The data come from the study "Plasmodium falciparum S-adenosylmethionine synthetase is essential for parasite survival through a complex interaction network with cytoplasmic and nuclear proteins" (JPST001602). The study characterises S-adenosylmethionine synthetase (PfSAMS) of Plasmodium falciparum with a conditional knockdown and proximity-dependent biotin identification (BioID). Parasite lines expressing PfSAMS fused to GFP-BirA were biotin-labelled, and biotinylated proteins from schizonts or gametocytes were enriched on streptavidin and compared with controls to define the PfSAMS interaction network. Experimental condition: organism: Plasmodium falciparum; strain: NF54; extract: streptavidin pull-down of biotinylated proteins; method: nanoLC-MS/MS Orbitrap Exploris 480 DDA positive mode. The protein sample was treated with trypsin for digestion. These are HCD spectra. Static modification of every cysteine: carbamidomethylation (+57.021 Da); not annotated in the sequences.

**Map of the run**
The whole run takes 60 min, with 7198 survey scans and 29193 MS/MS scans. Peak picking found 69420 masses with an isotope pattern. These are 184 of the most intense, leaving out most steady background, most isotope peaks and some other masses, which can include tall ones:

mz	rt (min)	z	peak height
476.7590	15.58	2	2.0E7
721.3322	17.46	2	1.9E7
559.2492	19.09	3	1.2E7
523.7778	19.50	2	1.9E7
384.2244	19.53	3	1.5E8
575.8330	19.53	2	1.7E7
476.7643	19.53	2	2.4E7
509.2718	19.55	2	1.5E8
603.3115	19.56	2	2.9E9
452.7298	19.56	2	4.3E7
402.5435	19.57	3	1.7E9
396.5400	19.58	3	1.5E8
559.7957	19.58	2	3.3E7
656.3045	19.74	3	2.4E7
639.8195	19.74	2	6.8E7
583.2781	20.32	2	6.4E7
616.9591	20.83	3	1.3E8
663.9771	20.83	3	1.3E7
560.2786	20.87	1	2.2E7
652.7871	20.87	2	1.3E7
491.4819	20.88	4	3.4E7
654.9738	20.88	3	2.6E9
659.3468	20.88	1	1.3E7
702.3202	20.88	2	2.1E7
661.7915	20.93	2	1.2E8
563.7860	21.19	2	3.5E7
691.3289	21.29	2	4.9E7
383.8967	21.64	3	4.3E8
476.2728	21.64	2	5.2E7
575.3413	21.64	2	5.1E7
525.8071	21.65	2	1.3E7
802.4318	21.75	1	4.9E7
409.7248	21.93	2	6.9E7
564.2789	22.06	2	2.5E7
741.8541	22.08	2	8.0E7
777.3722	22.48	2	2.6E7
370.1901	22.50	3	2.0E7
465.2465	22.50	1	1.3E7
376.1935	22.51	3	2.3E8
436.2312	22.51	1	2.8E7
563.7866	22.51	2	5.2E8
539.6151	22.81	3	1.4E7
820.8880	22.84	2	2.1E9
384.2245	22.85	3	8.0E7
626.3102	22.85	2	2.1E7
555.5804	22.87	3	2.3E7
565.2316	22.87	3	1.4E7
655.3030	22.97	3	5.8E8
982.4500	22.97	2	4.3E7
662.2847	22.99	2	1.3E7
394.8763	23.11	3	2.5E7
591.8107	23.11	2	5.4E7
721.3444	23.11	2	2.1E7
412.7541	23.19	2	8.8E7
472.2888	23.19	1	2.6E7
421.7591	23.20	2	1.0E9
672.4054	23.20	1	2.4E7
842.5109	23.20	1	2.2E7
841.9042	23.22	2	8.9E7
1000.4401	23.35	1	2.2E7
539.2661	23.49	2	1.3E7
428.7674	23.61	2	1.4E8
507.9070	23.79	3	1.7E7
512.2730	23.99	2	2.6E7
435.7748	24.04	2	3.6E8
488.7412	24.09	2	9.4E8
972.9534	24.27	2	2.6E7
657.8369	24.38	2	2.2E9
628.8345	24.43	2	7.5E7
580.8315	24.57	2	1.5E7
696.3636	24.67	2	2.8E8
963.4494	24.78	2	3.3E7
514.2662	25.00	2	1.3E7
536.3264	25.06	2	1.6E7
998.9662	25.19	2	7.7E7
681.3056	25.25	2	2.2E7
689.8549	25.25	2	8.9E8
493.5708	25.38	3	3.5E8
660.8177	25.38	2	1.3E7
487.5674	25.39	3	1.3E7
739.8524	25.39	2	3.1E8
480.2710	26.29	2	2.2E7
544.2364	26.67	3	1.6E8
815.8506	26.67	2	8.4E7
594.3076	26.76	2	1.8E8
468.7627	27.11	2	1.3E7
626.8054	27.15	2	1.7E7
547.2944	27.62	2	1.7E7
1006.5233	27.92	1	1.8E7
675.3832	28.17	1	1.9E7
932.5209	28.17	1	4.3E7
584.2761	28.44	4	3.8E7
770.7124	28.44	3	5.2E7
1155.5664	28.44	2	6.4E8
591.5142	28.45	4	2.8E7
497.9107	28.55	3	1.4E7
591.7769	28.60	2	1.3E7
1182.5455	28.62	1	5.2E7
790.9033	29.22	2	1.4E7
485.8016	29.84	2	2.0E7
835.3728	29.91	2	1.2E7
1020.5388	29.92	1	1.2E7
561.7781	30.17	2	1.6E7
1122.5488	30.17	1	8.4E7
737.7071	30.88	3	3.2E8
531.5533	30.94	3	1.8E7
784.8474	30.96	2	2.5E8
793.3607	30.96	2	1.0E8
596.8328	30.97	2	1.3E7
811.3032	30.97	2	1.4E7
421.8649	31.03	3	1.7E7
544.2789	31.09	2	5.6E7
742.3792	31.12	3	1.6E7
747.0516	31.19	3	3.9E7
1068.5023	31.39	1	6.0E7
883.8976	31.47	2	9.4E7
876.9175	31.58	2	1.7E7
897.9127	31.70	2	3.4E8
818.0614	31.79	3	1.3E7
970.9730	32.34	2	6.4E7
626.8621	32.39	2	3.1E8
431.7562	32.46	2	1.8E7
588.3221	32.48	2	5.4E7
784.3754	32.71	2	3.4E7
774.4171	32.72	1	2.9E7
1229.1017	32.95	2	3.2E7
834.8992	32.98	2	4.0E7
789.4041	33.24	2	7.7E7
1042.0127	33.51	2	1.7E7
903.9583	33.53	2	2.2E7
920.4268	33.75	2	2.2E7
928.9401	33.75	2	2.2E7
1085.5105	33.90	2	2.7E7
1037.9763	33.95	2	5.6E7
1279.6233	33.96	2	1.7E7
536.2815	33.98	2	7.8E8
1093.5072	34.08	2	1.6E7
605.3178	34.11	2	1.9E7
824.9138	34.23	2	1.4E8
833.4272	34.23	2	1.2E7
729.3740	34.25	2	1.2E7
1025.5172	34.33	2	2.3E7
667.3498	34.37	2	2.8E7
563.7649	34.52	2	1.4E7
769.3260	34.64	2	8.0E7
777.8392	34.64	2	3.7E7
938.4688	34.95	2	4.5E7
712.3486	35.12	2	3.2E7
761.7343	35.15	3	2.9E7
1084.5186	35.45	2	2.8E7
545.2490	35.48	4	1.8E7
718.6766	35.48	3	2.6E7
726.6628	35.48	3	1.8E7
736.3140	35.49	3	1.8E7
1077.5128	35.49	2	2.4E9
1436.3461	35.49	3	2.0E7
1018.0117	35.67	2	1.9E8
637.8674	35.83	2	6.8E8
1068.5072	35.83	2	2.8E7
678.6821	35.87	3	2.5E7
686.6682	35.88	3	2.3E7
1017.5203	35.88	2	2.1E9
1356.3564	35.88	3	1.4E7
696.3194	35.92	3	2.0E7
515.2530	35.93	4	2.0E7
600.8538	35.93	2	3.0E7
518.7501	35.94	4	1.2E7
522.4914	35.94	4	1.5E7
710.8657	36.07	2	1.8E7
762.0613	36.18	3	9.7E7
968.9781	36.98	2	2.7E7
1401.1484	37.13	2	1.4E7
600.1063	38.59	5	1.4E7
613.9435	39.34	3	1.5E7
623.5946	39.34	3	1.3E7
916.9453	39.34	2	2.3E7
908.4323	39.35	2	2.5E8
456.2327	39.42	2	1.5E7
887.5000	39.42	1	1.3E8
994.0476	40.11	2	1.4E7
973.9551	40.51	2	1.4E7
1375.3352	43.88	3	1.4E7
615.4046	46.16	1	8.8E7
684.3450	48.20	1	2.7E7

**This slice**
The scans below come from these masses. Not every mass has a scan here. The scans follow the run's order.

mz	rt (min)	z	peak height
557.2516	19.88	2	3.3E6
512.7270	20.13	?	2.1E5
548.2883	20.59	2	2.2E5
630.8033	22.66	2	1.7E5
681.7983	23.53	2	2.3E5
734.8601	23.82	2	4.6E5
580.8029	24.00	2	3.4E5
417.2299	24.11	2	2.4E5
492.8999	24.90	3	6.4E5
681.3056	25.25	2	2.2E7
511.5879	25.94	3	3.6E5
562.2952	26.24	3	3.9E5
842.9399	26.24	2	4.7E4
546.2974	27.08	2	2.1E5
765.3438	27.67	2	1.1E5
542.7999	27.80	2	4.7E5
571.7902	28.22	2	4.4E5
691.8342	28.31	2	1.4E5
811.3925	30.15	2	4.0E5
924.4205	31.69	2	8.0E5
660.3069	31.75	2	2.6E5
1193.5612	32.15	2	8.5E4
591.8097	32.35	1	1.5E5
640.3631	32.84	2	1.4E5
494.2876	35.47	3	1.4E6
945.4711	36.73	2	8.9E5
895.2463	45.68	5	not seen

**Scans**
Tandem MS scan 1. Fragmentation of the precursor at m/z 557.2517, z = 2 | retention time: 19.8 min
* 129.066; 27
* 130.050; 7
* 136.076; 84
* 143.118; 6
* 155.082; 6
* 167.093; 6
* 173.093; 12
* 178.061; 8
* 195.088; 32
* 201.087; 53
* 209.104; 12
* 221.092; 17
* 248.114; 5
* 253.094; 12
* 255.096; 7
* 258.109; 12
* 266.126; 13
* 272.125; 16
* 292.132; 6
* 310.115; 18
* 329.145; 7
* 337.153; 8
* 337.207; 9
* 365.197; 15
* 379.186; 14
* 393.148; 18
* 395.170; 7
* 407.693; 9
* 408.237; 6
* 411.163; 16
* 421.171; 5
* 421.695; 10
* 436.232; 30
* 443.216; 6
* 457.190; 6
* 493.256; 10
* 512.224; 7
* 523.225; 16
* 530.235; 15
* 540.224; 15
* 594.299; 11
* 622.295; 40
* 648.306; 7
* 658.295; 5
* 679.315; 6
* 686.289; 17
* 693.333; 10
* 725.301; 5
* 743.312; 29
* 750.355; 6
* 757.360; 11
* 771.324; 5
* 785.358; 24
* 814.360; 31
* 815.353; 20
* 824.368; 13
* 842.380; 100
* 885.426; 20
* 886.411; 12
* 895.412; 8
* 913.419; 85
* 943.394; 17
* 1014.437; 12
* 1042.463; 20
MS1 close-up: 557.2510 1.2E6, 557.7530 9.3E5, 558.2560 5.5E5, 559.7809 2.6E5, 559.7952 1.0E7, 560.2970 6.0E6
Peptide call: EAYGEEKCK, toss-up, 50%
Peak identities: imm. Y (136.076); a2 (173.093); b2 (201.087); internal AYG (292.132); b4 (421.171); y5 (693.333); y6 (750.355); y7-H2O (895.412); y7 (913.419)

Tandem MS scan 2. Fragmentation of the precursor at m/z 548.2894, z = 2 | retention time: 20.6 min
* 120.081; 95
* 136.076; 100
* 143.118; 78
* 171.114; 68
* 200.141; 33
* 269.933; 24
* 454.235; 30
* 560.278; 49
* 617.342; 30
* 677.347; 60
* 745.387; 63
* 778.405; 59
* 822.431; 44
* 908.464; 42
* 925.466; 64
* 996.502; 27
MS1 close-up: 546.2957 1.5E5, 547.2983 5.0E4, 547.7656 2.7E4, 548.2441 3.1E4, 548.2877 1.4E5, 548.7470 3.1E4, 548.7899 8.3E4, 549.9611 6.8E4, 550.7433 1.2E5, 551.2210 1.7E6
Peptide call: VAFTGSTEVGK, very likely, 90%
Peak identities: imm. F (120.081); a2 (143.118); b2 (171.114); y9-H2O 2+ (454.235); y7 (677.347); y9 (925.466); y10 (996.502)

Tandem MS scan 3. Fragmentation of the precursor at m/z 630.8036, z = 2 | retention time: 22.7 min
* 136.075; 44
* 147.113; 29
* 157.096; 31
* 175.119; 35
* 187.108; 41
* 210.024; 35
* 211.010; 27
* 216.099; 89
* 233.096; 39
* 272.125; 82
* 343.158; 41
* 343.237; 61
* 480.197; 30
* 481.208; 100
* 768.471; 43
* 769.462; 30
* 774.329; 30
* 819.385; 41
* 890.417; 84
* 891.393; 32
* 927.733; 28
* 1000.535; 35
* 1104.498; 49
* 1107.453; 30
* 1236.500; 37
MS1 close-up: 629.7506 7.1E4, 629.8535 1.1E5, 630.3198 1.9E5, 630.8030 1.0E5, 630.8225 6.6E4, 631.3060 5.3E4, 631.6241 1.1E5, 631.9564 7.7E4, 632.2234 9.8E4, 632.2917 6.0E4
Peptide call: GVDVAEDEDALK, very likely, 90%
Peak identities: y1 (147.113); b2 (157.096); b3 (272.125); y7 (819.385); y8 (890.417); y10 (1104.498)

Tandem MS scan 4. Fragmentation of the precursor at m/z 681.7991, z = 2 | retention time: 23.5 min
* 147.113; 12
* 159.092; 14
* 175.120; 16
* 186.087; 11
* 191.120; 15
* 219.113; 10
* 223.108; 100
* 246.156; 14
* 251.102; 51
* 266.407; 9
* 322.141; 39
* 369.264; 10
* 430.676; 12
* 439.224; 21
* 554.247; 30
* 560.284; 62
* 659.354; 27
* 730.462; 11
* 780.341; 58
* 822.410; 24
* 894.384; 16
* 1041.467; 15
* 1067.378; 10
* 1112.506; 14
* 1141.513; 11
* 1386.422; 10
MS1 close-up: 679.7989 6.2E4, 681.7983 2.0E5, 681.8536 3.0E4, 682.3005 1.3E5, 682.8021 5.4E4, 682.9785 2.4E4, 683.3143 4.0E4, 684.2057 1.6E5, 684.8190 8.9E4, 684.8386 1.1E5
Peptide call: SYAFNPEN[+0.9840]YEK, near certain, 99%
Peak identities: y1 (147.113); internal AF-CO (191.120); internal AF (219.113); a2 (223.108); b2 (251.102); b3 (322.141); y3 (439.224); y4 (554.247); y6 (780.341); y7 (894.384); y8 (1041.467); y9 (1112.506)

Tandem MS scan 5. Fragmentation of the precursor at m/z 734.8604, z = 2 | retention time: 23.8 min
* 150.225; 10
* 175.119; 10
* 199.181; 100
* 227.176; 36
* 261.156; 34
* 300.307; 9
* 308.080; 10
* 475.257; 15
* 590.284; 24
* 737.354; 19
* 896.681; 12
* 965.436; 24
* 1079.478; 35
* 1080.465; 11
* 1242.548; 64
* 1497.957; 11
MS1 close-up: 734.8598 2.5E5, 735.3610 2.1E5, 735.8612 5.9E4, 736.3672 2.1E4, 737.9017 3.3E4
Peptide call: IIYNNNFDDVNK, near certain, 99%
Peak identities: a2 (199.181); b2 (227.176); y2 (261.156); y4 (475.257); y5 (590.284); y6 (737.354); y8 (965.436); y9 (1079.478); y10 (1242.548)

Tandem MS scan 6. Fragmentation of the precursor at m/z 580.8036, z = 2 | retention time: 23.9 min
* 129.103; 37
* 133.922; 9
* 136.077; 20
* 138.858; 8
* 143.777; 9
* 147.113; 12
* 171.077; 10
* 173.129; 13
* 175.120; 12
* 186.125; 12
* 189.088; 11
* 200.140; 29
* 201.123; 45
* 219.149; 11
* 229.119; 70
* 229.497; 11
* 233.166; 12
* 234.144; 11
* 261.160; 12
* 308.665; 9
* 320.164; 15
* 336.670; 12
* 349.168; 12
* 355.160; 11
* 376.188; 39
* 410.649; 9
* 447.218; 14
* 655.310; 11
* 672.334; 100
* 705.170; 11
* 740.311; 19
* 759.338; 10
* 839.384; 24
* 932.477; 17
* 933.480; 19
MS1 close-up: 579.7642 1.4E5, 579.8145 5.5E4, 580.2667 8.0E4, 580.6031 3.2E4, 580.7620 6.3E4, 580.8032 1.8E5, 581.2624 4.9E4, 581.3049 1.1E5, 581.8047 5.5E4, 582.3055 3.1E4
Peptide call: VEFIPQEGNK, near certain, 99%
Peak identities: y1-H2O (129.103); y1 (147.113); a2 (201.123); b2 (229.119); y2 (261.160); y6 2+ (336.670); internal PQE (355.160); b3 (376.188); y4 (447.218); y6-NH3 (655.310); y6 (672.334); y8 (932.477); y8 iso1 (933.480)

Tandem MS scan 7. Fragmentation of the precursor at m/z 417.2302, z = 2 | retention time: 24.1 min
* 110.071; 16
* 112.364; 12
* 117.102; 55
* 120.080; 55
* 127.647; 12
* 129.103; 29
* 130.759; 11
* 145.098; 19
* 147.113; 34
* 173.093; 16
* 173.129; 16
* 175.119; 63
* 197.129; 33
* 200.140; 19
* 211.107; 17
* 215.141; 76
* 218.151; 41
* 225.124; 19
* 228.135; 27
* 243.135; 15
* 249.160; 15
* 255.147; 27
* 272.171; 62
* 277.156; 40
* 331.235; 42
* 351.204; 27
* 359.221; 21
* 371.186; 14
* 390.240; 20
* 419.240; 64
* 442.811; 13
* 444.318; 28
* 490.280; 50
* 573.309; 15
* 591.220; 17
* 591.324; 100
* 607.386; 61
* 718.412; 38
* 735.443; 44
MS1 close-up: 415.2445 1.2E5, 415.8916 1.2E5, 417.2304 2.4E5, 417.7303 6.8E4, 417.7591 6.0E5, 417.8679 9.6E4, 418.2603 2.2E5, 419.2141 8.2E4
Peptide call: ELTAFPR, near certain, 99%
Peak identities: imm. F (120.080); internal TA-CO (145.098); internal TA (173.093); y1 (175.119); a2 (215.141); b2-H2O (225.124); b2 (243.135); y2-NH3 (255.147); y2 (272.171); y3 (419.240); y4 (490.280); y5-H2O (573.309); y5 (591.324)

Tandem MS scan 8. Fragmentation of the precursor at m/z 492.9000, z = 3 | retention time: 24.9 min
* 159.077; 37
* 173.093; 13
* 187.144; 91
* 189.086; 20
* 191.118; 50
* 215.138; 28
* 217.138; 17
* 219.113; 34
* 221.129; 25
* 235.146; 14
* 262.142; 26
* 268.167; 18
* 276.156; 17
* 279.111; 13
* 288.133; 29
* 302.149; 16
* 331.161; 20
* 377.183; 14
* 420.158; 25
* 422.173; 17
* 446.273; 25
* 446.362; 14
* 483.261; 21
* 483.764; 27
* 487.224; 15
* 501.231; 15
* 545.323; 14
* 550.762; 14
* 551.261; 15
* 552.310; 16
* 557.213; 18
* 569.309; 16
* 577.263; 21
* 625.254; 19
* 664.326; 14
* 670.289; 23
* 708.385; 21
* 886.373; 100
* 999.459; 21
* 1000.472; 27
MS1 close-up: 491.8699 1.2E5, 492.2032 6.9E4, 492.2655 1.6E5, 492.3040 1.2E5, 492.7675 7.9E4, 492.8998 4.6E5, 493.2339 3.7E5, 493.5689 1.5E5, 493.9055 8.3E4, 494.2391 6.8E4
Peptide call: no reliable match

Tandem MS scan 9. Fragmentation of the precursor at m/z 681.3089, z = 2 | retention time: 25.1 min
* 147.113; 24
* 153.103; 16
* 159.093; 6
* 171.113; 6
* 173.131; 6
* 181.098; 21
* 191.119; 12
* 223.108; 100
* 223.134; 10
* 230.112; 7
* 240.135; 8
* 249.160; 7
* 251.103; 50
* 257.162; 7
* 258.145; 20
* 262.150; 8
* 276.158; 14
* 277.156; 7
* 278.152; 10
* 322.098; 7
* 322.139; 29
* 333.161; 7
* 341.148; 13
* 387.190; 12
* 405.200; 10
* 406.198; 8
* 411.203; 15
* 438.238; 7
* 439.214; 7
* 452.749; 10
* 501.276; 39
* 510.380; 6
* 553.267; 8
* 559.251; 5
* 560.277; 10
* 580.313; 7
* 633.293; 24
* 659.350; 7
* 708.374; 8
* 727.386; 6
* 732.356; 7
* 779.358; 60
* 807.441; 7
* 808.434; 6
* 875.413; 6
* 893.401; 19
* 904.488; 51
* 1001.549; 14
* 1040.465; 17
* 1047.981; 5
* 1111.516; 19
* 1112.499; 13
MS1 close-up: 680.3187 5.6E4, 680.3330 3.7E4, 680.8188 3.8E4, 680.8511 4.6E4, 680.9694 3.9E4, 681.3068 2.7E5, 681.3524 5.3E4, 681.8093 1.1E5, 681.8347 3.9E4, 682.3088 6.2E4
Compared with scan 4, this peptide measures about 0.98 Da lighter. Recurring here: that scan's b2, b3, y1 and y3. Moved by the same mass: scan 4's y4 to 553.267, y6 to 779.358, y7 to 893.401, y8 to 1040.465, y9 to 1111.516.
Peptide call: SYAFNPENYEK, near certain, 99%
Peak identities: y1 (147.113); a2 (223.108); b2 (251.103); y2-H2O (258.145); y2 (276.158); b3 (322.139); internal NPE (341.148); y3 (439.214); y4 (553.267); y6 (779.358); y7 (893.401); y8 (1040.465); y9 (1111.516)

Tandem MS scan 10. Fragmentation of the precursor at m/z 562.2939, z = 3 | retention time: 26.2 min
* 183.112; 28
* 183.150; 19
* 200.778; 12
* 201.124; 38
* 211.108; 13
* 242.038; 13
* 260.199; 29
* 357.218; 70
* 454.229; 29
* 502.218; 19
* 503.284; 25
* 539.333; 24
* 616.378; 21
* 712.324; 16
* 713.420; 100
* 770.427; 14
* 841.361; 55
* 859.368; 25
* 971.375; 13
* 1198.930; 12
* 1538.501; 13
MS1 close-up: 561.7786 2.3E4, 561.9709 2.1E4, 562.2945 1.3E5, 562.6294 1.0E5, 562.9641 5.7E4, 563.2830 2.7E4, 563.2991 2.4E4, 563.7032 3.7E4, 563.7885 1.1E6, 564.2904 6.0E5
Peptide call: EVEDKEEIPINELK, very likely, 90%
Peak identities: a2 (201.124); b2-H2O (211.108); y2 (260.199); y6 2+ (357.218); internal PINE (454.229); internal EDKE (502.218); y4 (503.284); y5 (616.378); b6-H2O (712.324); y6 (713.420); b7-H2O (841.361); b7 (859.368)

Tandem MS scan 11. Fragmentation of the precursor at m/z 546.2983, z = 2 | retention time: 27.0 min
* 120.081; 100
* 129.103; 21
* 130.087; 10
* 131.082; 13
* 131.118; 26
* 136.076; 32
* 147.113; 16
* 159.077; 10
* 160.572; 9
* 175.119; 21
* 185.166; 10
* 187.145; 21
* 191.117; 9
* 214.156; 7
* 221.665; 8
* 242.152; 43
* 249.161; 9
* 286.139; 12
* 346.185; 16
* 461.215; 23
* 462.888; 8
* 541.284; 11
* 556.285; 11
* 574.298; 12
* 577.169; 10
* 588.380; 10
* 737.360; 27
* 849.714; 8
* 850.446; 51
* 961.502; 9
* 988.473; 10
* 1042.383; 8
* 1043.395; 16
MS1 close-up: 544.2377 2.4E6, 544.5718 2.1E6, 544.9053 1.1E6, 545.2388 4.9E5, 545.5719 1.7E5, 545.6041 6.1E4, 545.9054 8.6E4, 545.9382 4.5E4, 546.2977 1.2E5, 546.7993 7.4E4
Peptide call: LQIYLN[+0.9840]GNR, near certain, 98%
Peak identities: imm. Y (136.076); y1 (175.119); a2 (214.156); b2 (242.152); internal LN[+0.9840]G (286.139); y3 (346.185); y4 (461.215); y5 (574.298); y6 (737.360); y7 (850.446)

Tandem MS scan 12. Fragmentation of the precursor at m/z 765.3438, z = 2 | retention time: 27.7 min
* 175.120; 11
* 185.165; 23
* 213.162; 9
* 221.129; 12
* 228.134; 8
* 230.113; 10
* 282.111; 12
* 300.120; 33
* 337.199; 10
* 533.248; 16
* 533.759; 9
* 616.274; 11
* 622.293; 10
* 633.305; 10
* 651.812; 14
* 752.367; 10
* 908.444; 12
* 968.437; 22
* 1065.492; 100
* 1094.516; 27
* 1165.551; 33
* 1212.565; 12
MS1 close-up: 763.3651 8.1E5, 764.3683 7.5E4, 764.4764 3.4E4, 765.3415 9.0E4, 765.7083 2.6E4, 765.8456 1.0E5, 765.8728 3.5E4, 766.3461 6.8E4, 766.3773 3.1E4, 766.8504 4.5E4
Peptide call: ESTFPSEDDVTFR, very likely, 90%
Peak identities: y1 (175.120); b3-H2O (300.120); y9 2+ (533.248); y6 (752.367); y8 (968.437); y9 (1065.492); y10 (1212.565)

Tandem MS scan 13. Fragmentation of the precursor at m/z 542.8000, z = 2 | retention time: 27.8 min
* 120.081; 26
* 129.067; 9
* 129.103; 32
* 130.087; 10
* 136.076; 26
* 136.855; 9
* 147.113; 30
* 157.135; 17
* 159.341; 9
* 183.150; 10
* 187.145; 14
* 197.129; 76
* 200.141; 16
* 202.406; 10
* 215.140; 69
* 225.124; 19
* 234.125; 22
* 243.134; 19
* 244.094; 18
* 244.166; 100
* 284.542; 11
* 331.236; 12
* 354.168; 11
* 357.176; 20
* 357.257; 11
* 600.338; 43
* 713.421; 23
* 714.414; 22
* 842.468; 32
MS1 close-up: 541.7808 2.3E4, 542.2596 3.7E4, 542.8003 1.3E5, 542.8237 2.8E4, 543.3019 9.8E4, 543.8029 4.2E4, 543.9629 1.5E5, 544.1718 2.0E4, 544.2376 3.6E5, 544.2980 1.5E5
Peptide call: ELEINELPK, near certain, 99%
Peak identities: y1-H2O (129.103); y1-NH3 (130.087); y1 (147.113); a2 (215.140); b2-H2O (225.124); b2 (243.134); internal NE (244.094); y2 (244.166); b3-H2O (354.168); internal EIN (357.176); y5 (600.338); y6 (713.421); y7 (842.468)

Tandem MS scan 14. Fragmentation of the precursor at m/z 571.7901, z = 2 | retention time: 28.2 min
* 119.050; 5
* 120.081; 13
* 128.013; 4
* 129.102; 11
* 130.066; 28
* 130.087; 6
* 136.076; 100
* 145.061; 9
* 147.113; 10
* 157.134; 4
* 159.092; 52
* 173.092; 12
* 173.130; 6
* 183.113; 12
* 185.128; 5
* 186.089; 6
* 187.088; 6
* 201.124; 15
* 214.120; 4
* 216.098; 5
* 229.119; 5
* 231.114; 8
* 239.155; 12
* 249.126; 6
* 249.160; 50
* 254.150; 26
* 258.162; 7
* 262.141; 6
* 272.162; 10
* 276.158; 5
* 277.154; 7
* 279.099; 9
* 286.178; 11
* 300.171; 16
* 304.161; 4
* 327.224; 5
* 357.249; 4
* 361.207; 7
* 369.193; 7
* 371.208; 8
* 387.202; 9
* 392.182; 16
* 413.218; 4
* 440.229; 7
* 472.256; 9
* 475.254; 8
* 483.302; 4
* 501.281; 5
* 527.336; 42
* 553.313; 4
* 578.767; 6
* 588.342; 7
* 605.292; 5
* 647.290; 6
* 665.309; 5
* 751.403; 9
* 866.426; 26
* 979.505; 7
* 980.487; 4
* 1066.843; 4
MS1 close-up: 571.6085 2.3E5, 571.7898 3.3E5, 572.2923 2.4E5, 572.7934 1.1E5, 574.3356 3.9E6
Peptide call: YLDYLNVDK, near certain, 99%
Peak identities: y1-H2O (129.102); y1-NH3 (130.087); imm. Y (136.076); y1 (147.113); a2 (249.160); y2 (262.141); b2 (277.154); y3 (361.207); b3 (392.182); y4 (475.254); y5 (588.342); y6 (751.403); y7 (866.426); y8 (979.505)

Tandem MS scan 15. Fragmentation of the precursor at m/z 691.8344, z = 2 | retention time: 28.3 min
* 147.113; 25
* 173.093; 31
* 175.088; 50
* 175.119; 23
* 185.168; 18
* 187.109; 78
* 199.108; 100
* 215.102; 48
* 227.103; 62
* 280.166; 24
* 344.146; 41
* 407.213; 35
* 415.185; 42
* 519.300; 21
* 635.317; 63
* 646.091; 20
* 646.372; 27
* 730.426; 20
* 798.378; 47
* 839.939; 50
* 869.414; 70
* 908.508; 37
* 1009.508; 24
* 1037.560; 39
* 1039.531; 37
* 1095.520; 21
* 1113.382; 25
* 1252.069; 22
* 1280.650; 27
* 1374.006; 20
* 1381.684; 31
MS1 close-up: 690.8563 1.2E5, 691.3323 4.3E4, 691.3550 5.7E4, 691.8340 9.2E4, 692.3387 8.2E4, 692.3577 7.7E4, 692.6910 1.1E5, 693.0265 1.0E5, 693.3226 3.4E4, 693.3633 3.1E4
Peptide call: DVEAVAYPSFER, near certain, 99%
Peak identities: y1 (175.119); a2 (187.109); b2 (215.102); b3 (344.146); b4 (415.185); y5 (635.317); y6 (798.378); y7 (869.414); y9 (1039.531)

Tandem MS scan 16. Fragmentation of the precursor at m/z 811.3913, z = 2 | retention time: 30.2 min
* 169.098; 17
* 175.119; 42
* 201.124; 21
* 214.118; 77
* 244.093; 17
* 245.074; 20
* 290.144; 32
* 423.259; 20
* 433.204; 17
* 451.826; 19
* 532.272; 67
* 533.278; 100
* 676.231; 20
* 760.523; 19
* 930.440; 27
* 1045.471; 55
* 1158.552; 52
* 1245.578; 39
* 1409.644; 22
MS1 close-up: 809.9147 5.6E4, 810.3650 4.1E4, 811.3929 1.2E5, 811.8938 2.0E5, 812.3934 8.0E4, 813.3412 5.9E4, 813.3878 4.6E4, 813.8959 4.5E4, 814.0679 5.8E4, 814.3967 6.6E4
Peptide call: VNYSLDEYNTYLK, near certain, 99%
Peak identities: b2 (214.118); y3 (423.259); y7 (930.440); y8 (1045.471); y9 (1158.552); y10 (1245.578)

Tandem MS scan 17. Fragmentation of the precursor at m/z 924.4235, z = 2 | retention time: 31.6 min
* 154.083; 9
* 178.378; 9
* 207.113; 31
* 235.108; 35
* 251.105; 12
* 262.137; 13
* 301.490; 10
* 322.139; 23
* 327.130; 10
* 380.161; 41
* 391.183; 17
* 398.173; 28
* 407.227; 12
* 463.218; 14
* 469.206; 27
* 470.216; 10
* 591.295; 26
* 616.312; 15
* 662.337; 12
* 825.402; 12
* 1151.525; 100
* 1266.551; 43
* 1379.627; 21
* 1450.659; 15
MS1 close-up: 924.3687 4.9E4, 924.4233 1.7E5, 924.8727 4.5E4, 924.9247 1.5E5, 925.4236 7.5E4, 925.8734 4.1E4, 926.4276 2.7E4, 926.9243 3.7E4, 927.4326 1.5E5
Peptide call: FSYALDPNDYASIEDK, near certain, 99%
Peak identities: a2 (207.113); b2 (235.108); internal SY (251.105); y2 (262.137); internal SYA (322.139); internal DPN (327.130); b3-H2O (380.161); y3 (391.183); b3 (398.173); internal YALD (463.218); b4 (469.206); y5 (591.295); y6 (662.337); y7 (825.402); y10 (1151.525); y11 (1266.551); y12 (1379.627); y13 (1450.659)

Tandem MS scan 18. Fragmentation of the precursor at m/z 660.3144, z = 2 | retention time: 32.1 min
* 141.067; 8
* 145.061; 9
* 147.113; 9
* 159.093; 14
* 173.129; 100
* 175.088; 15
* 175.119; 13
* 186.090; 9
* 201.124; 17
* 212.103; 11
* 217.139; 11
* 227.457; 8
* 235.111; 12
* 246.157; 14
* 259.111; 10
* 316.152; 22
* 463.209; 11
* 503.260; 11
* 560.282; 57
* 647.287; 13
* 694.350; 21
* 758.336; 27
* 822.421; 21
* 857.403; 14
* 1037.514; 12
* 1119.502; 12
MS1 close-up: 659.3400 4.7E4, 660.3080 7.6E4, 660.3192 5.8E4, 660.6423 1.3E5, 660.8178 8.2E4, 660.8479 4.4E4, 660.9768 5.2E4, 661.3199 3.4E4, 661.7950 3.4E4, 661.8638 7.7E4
Peptide call: SIDFVFEM[+15.9949]TSK, near certain, 99%
Peak identities: y1 (147.113); a2 (173.129); b2 (201.124); b3 (316.152); y6 (758.336); y7 (857.403); y9 (1119.502)

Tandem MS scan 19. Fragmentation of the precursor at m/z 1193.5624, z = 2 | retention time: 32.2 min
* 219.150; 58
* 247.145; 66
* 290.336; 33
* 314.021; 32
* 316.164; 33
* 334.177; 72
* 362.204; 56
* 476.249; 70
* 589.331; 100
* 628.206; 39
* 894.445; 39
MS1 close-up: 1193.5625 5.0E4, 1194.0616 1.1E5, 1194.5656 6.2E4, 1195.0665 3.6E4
Peptide call: FVSIDTSQNEDFDEAVLNTNK, very likely, 90%
Peak identities: a2 (219.150); b2 (247.145); b3-H2O (316.164); b3 (334.177); y3 (362.204); y4 (476.249); y5 (589.331)

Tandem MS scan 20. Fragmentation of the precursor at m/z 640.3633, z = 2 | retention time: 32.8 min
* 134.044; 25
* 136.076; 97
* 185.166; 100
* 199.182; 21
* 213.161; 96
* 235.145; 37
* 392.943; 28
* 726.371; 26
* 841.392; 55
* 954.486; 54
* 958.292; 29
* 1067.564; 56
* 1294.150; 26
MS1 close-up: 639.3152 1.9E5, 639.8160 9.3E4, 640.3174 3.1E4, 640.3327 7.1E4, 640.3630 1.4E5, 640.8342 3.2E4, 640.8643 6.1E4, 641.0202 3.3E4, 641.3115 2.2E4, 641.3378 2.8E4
Peptide call: IVLLDSSLEYK, very likely, 90%
Peak identities: imm. Y (136.076); a2 (185.166); b2 (213.161); y6 (726.371); y7 (841.392); y8 (954.486); y9 (1067.564)

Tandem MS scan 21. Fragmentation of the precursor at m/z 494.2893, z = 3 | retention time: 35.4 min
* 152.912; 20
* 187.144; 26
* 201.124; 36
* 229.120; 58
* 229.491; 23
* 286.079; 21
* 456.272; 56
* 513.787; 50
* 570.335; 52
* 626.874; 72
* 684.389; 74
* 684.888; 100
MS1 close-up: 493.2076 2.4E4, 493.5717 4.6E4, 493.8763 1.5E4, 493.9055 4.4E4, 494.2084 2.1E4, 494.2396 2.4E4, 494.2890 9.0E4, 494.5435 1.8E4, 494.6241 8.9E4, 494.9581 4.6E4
Peptide call: IDILDEALLRPGR, toss-up, 45% / IDLIDEALLRPGR, toss-up, 45%
Peak identities for the leading candidate: a2 (201.124); b2 (229.120); y8 2+ (456.272); y9 2+ (513.787); y10 2+ (570.335); y11 2+ (626.874); y12 2+ (684.389); y12 2+ iso1 (684.888)

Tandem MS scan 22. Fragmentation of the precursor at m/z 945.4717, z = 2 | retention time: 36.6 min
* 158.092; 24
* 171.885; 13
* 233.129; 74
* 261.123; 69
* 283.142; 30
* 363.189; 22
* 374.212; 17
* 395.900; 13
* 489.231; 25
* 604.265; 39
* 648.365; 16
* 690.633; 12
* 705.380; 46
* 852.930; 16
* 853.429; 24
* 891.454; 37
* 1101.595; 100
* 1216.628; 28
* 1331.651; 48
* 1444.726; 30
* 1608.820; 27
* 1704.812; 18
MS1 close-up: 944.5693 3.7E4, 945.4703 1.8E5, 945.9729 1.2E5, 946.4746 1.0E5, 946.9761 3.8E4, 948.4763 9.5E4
Peptide call: NAPYIDDPLWGSVVTDK, near certain, 99%
Peak identities: a2 (158.092); internal PY-CO (233.129); internal PY (261.123); b3 (283.142); y3 (363.189); internal PYIDD (604.265); y6 (648.365); y7 (705.380); y15 2+ (852.930); y15 2+ iso1 (853.429); y8 (891.454); y10 (1101.595); y11 (1216.628); y12 (1331.651); y13 (1444.726)

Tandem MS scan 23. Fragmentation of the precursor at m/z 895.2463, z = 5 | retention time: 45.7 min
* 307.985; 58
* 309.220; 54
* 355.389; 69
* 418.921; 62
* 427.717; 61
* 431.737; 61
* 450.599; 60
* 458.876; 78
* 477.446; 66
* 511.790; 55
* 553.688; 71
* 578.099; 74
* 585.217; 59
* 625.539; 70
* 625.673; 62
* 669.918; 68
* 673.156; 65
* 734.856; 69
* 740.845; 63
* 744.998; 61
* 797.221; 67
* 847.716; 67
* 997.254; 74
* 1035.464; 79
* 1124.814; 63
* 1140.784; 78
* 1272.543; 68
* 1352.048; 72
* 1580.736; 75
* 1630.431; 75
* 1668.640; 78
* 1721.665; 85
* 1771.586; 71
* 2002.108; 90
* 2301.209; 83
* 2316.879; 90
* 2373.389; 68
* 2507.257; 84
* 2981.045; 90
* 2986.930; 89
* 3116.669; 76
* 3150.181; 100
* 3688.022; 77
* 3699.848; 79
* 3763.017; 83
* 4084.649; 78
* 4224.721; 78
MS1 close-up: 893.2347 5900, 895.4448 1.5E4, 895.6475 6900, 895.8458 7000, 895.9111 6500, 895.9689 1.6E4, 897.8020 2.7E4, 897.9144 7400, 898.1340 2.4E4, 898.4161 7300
Peptide call: no reliable match

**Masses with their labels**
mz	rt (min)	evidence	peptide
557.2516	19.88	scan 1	EAYGEEKCK (only a guess)
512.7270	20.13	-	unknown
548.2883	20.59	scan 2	VAFTGSTEVGK
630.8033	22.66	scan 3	GVDVAEDEDALK
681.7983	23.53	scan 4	SYAFNPEN[+0.9840]YEK
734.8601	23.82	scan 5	IIYNNNFDDVNK
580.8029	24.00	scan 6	VEFIPQEGNK
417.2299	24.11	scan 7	ELTAFPR
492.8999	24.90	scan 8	unknown
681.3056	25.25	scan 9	SYAFNPENYEK
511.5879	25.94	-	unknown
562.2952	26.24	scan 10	EVEDKEEIPINELK
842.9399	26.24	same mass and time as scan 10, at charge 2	EVEDKEEIPINELK
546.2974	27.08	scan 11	LQIYLN[+0.9840]GNR
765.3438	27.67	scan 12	ESTFPSEDDVTFR
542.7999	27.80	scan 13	ELEINELPK
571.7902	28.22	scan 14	YLDYLNVDK
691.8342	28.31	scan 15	DVEAVAYPSFER
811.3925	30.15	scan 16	VNYSLDEYNTYLK
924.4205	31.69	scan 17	FSYALDPNDYASIEDK
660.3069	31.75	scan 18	SIDFVFEM[+15.9949]TSK
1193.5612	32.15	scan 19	FVSIDTSQNEDFDEAVLNTNK
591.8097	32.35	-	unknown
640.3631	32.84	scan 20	IVLLDSSLEYK
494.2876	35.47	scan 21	IDILDEALLRPGR (I or L uncertain)
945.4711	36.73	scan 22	NAPYIDDPLWGSVVTDK
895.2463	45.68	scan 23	unknown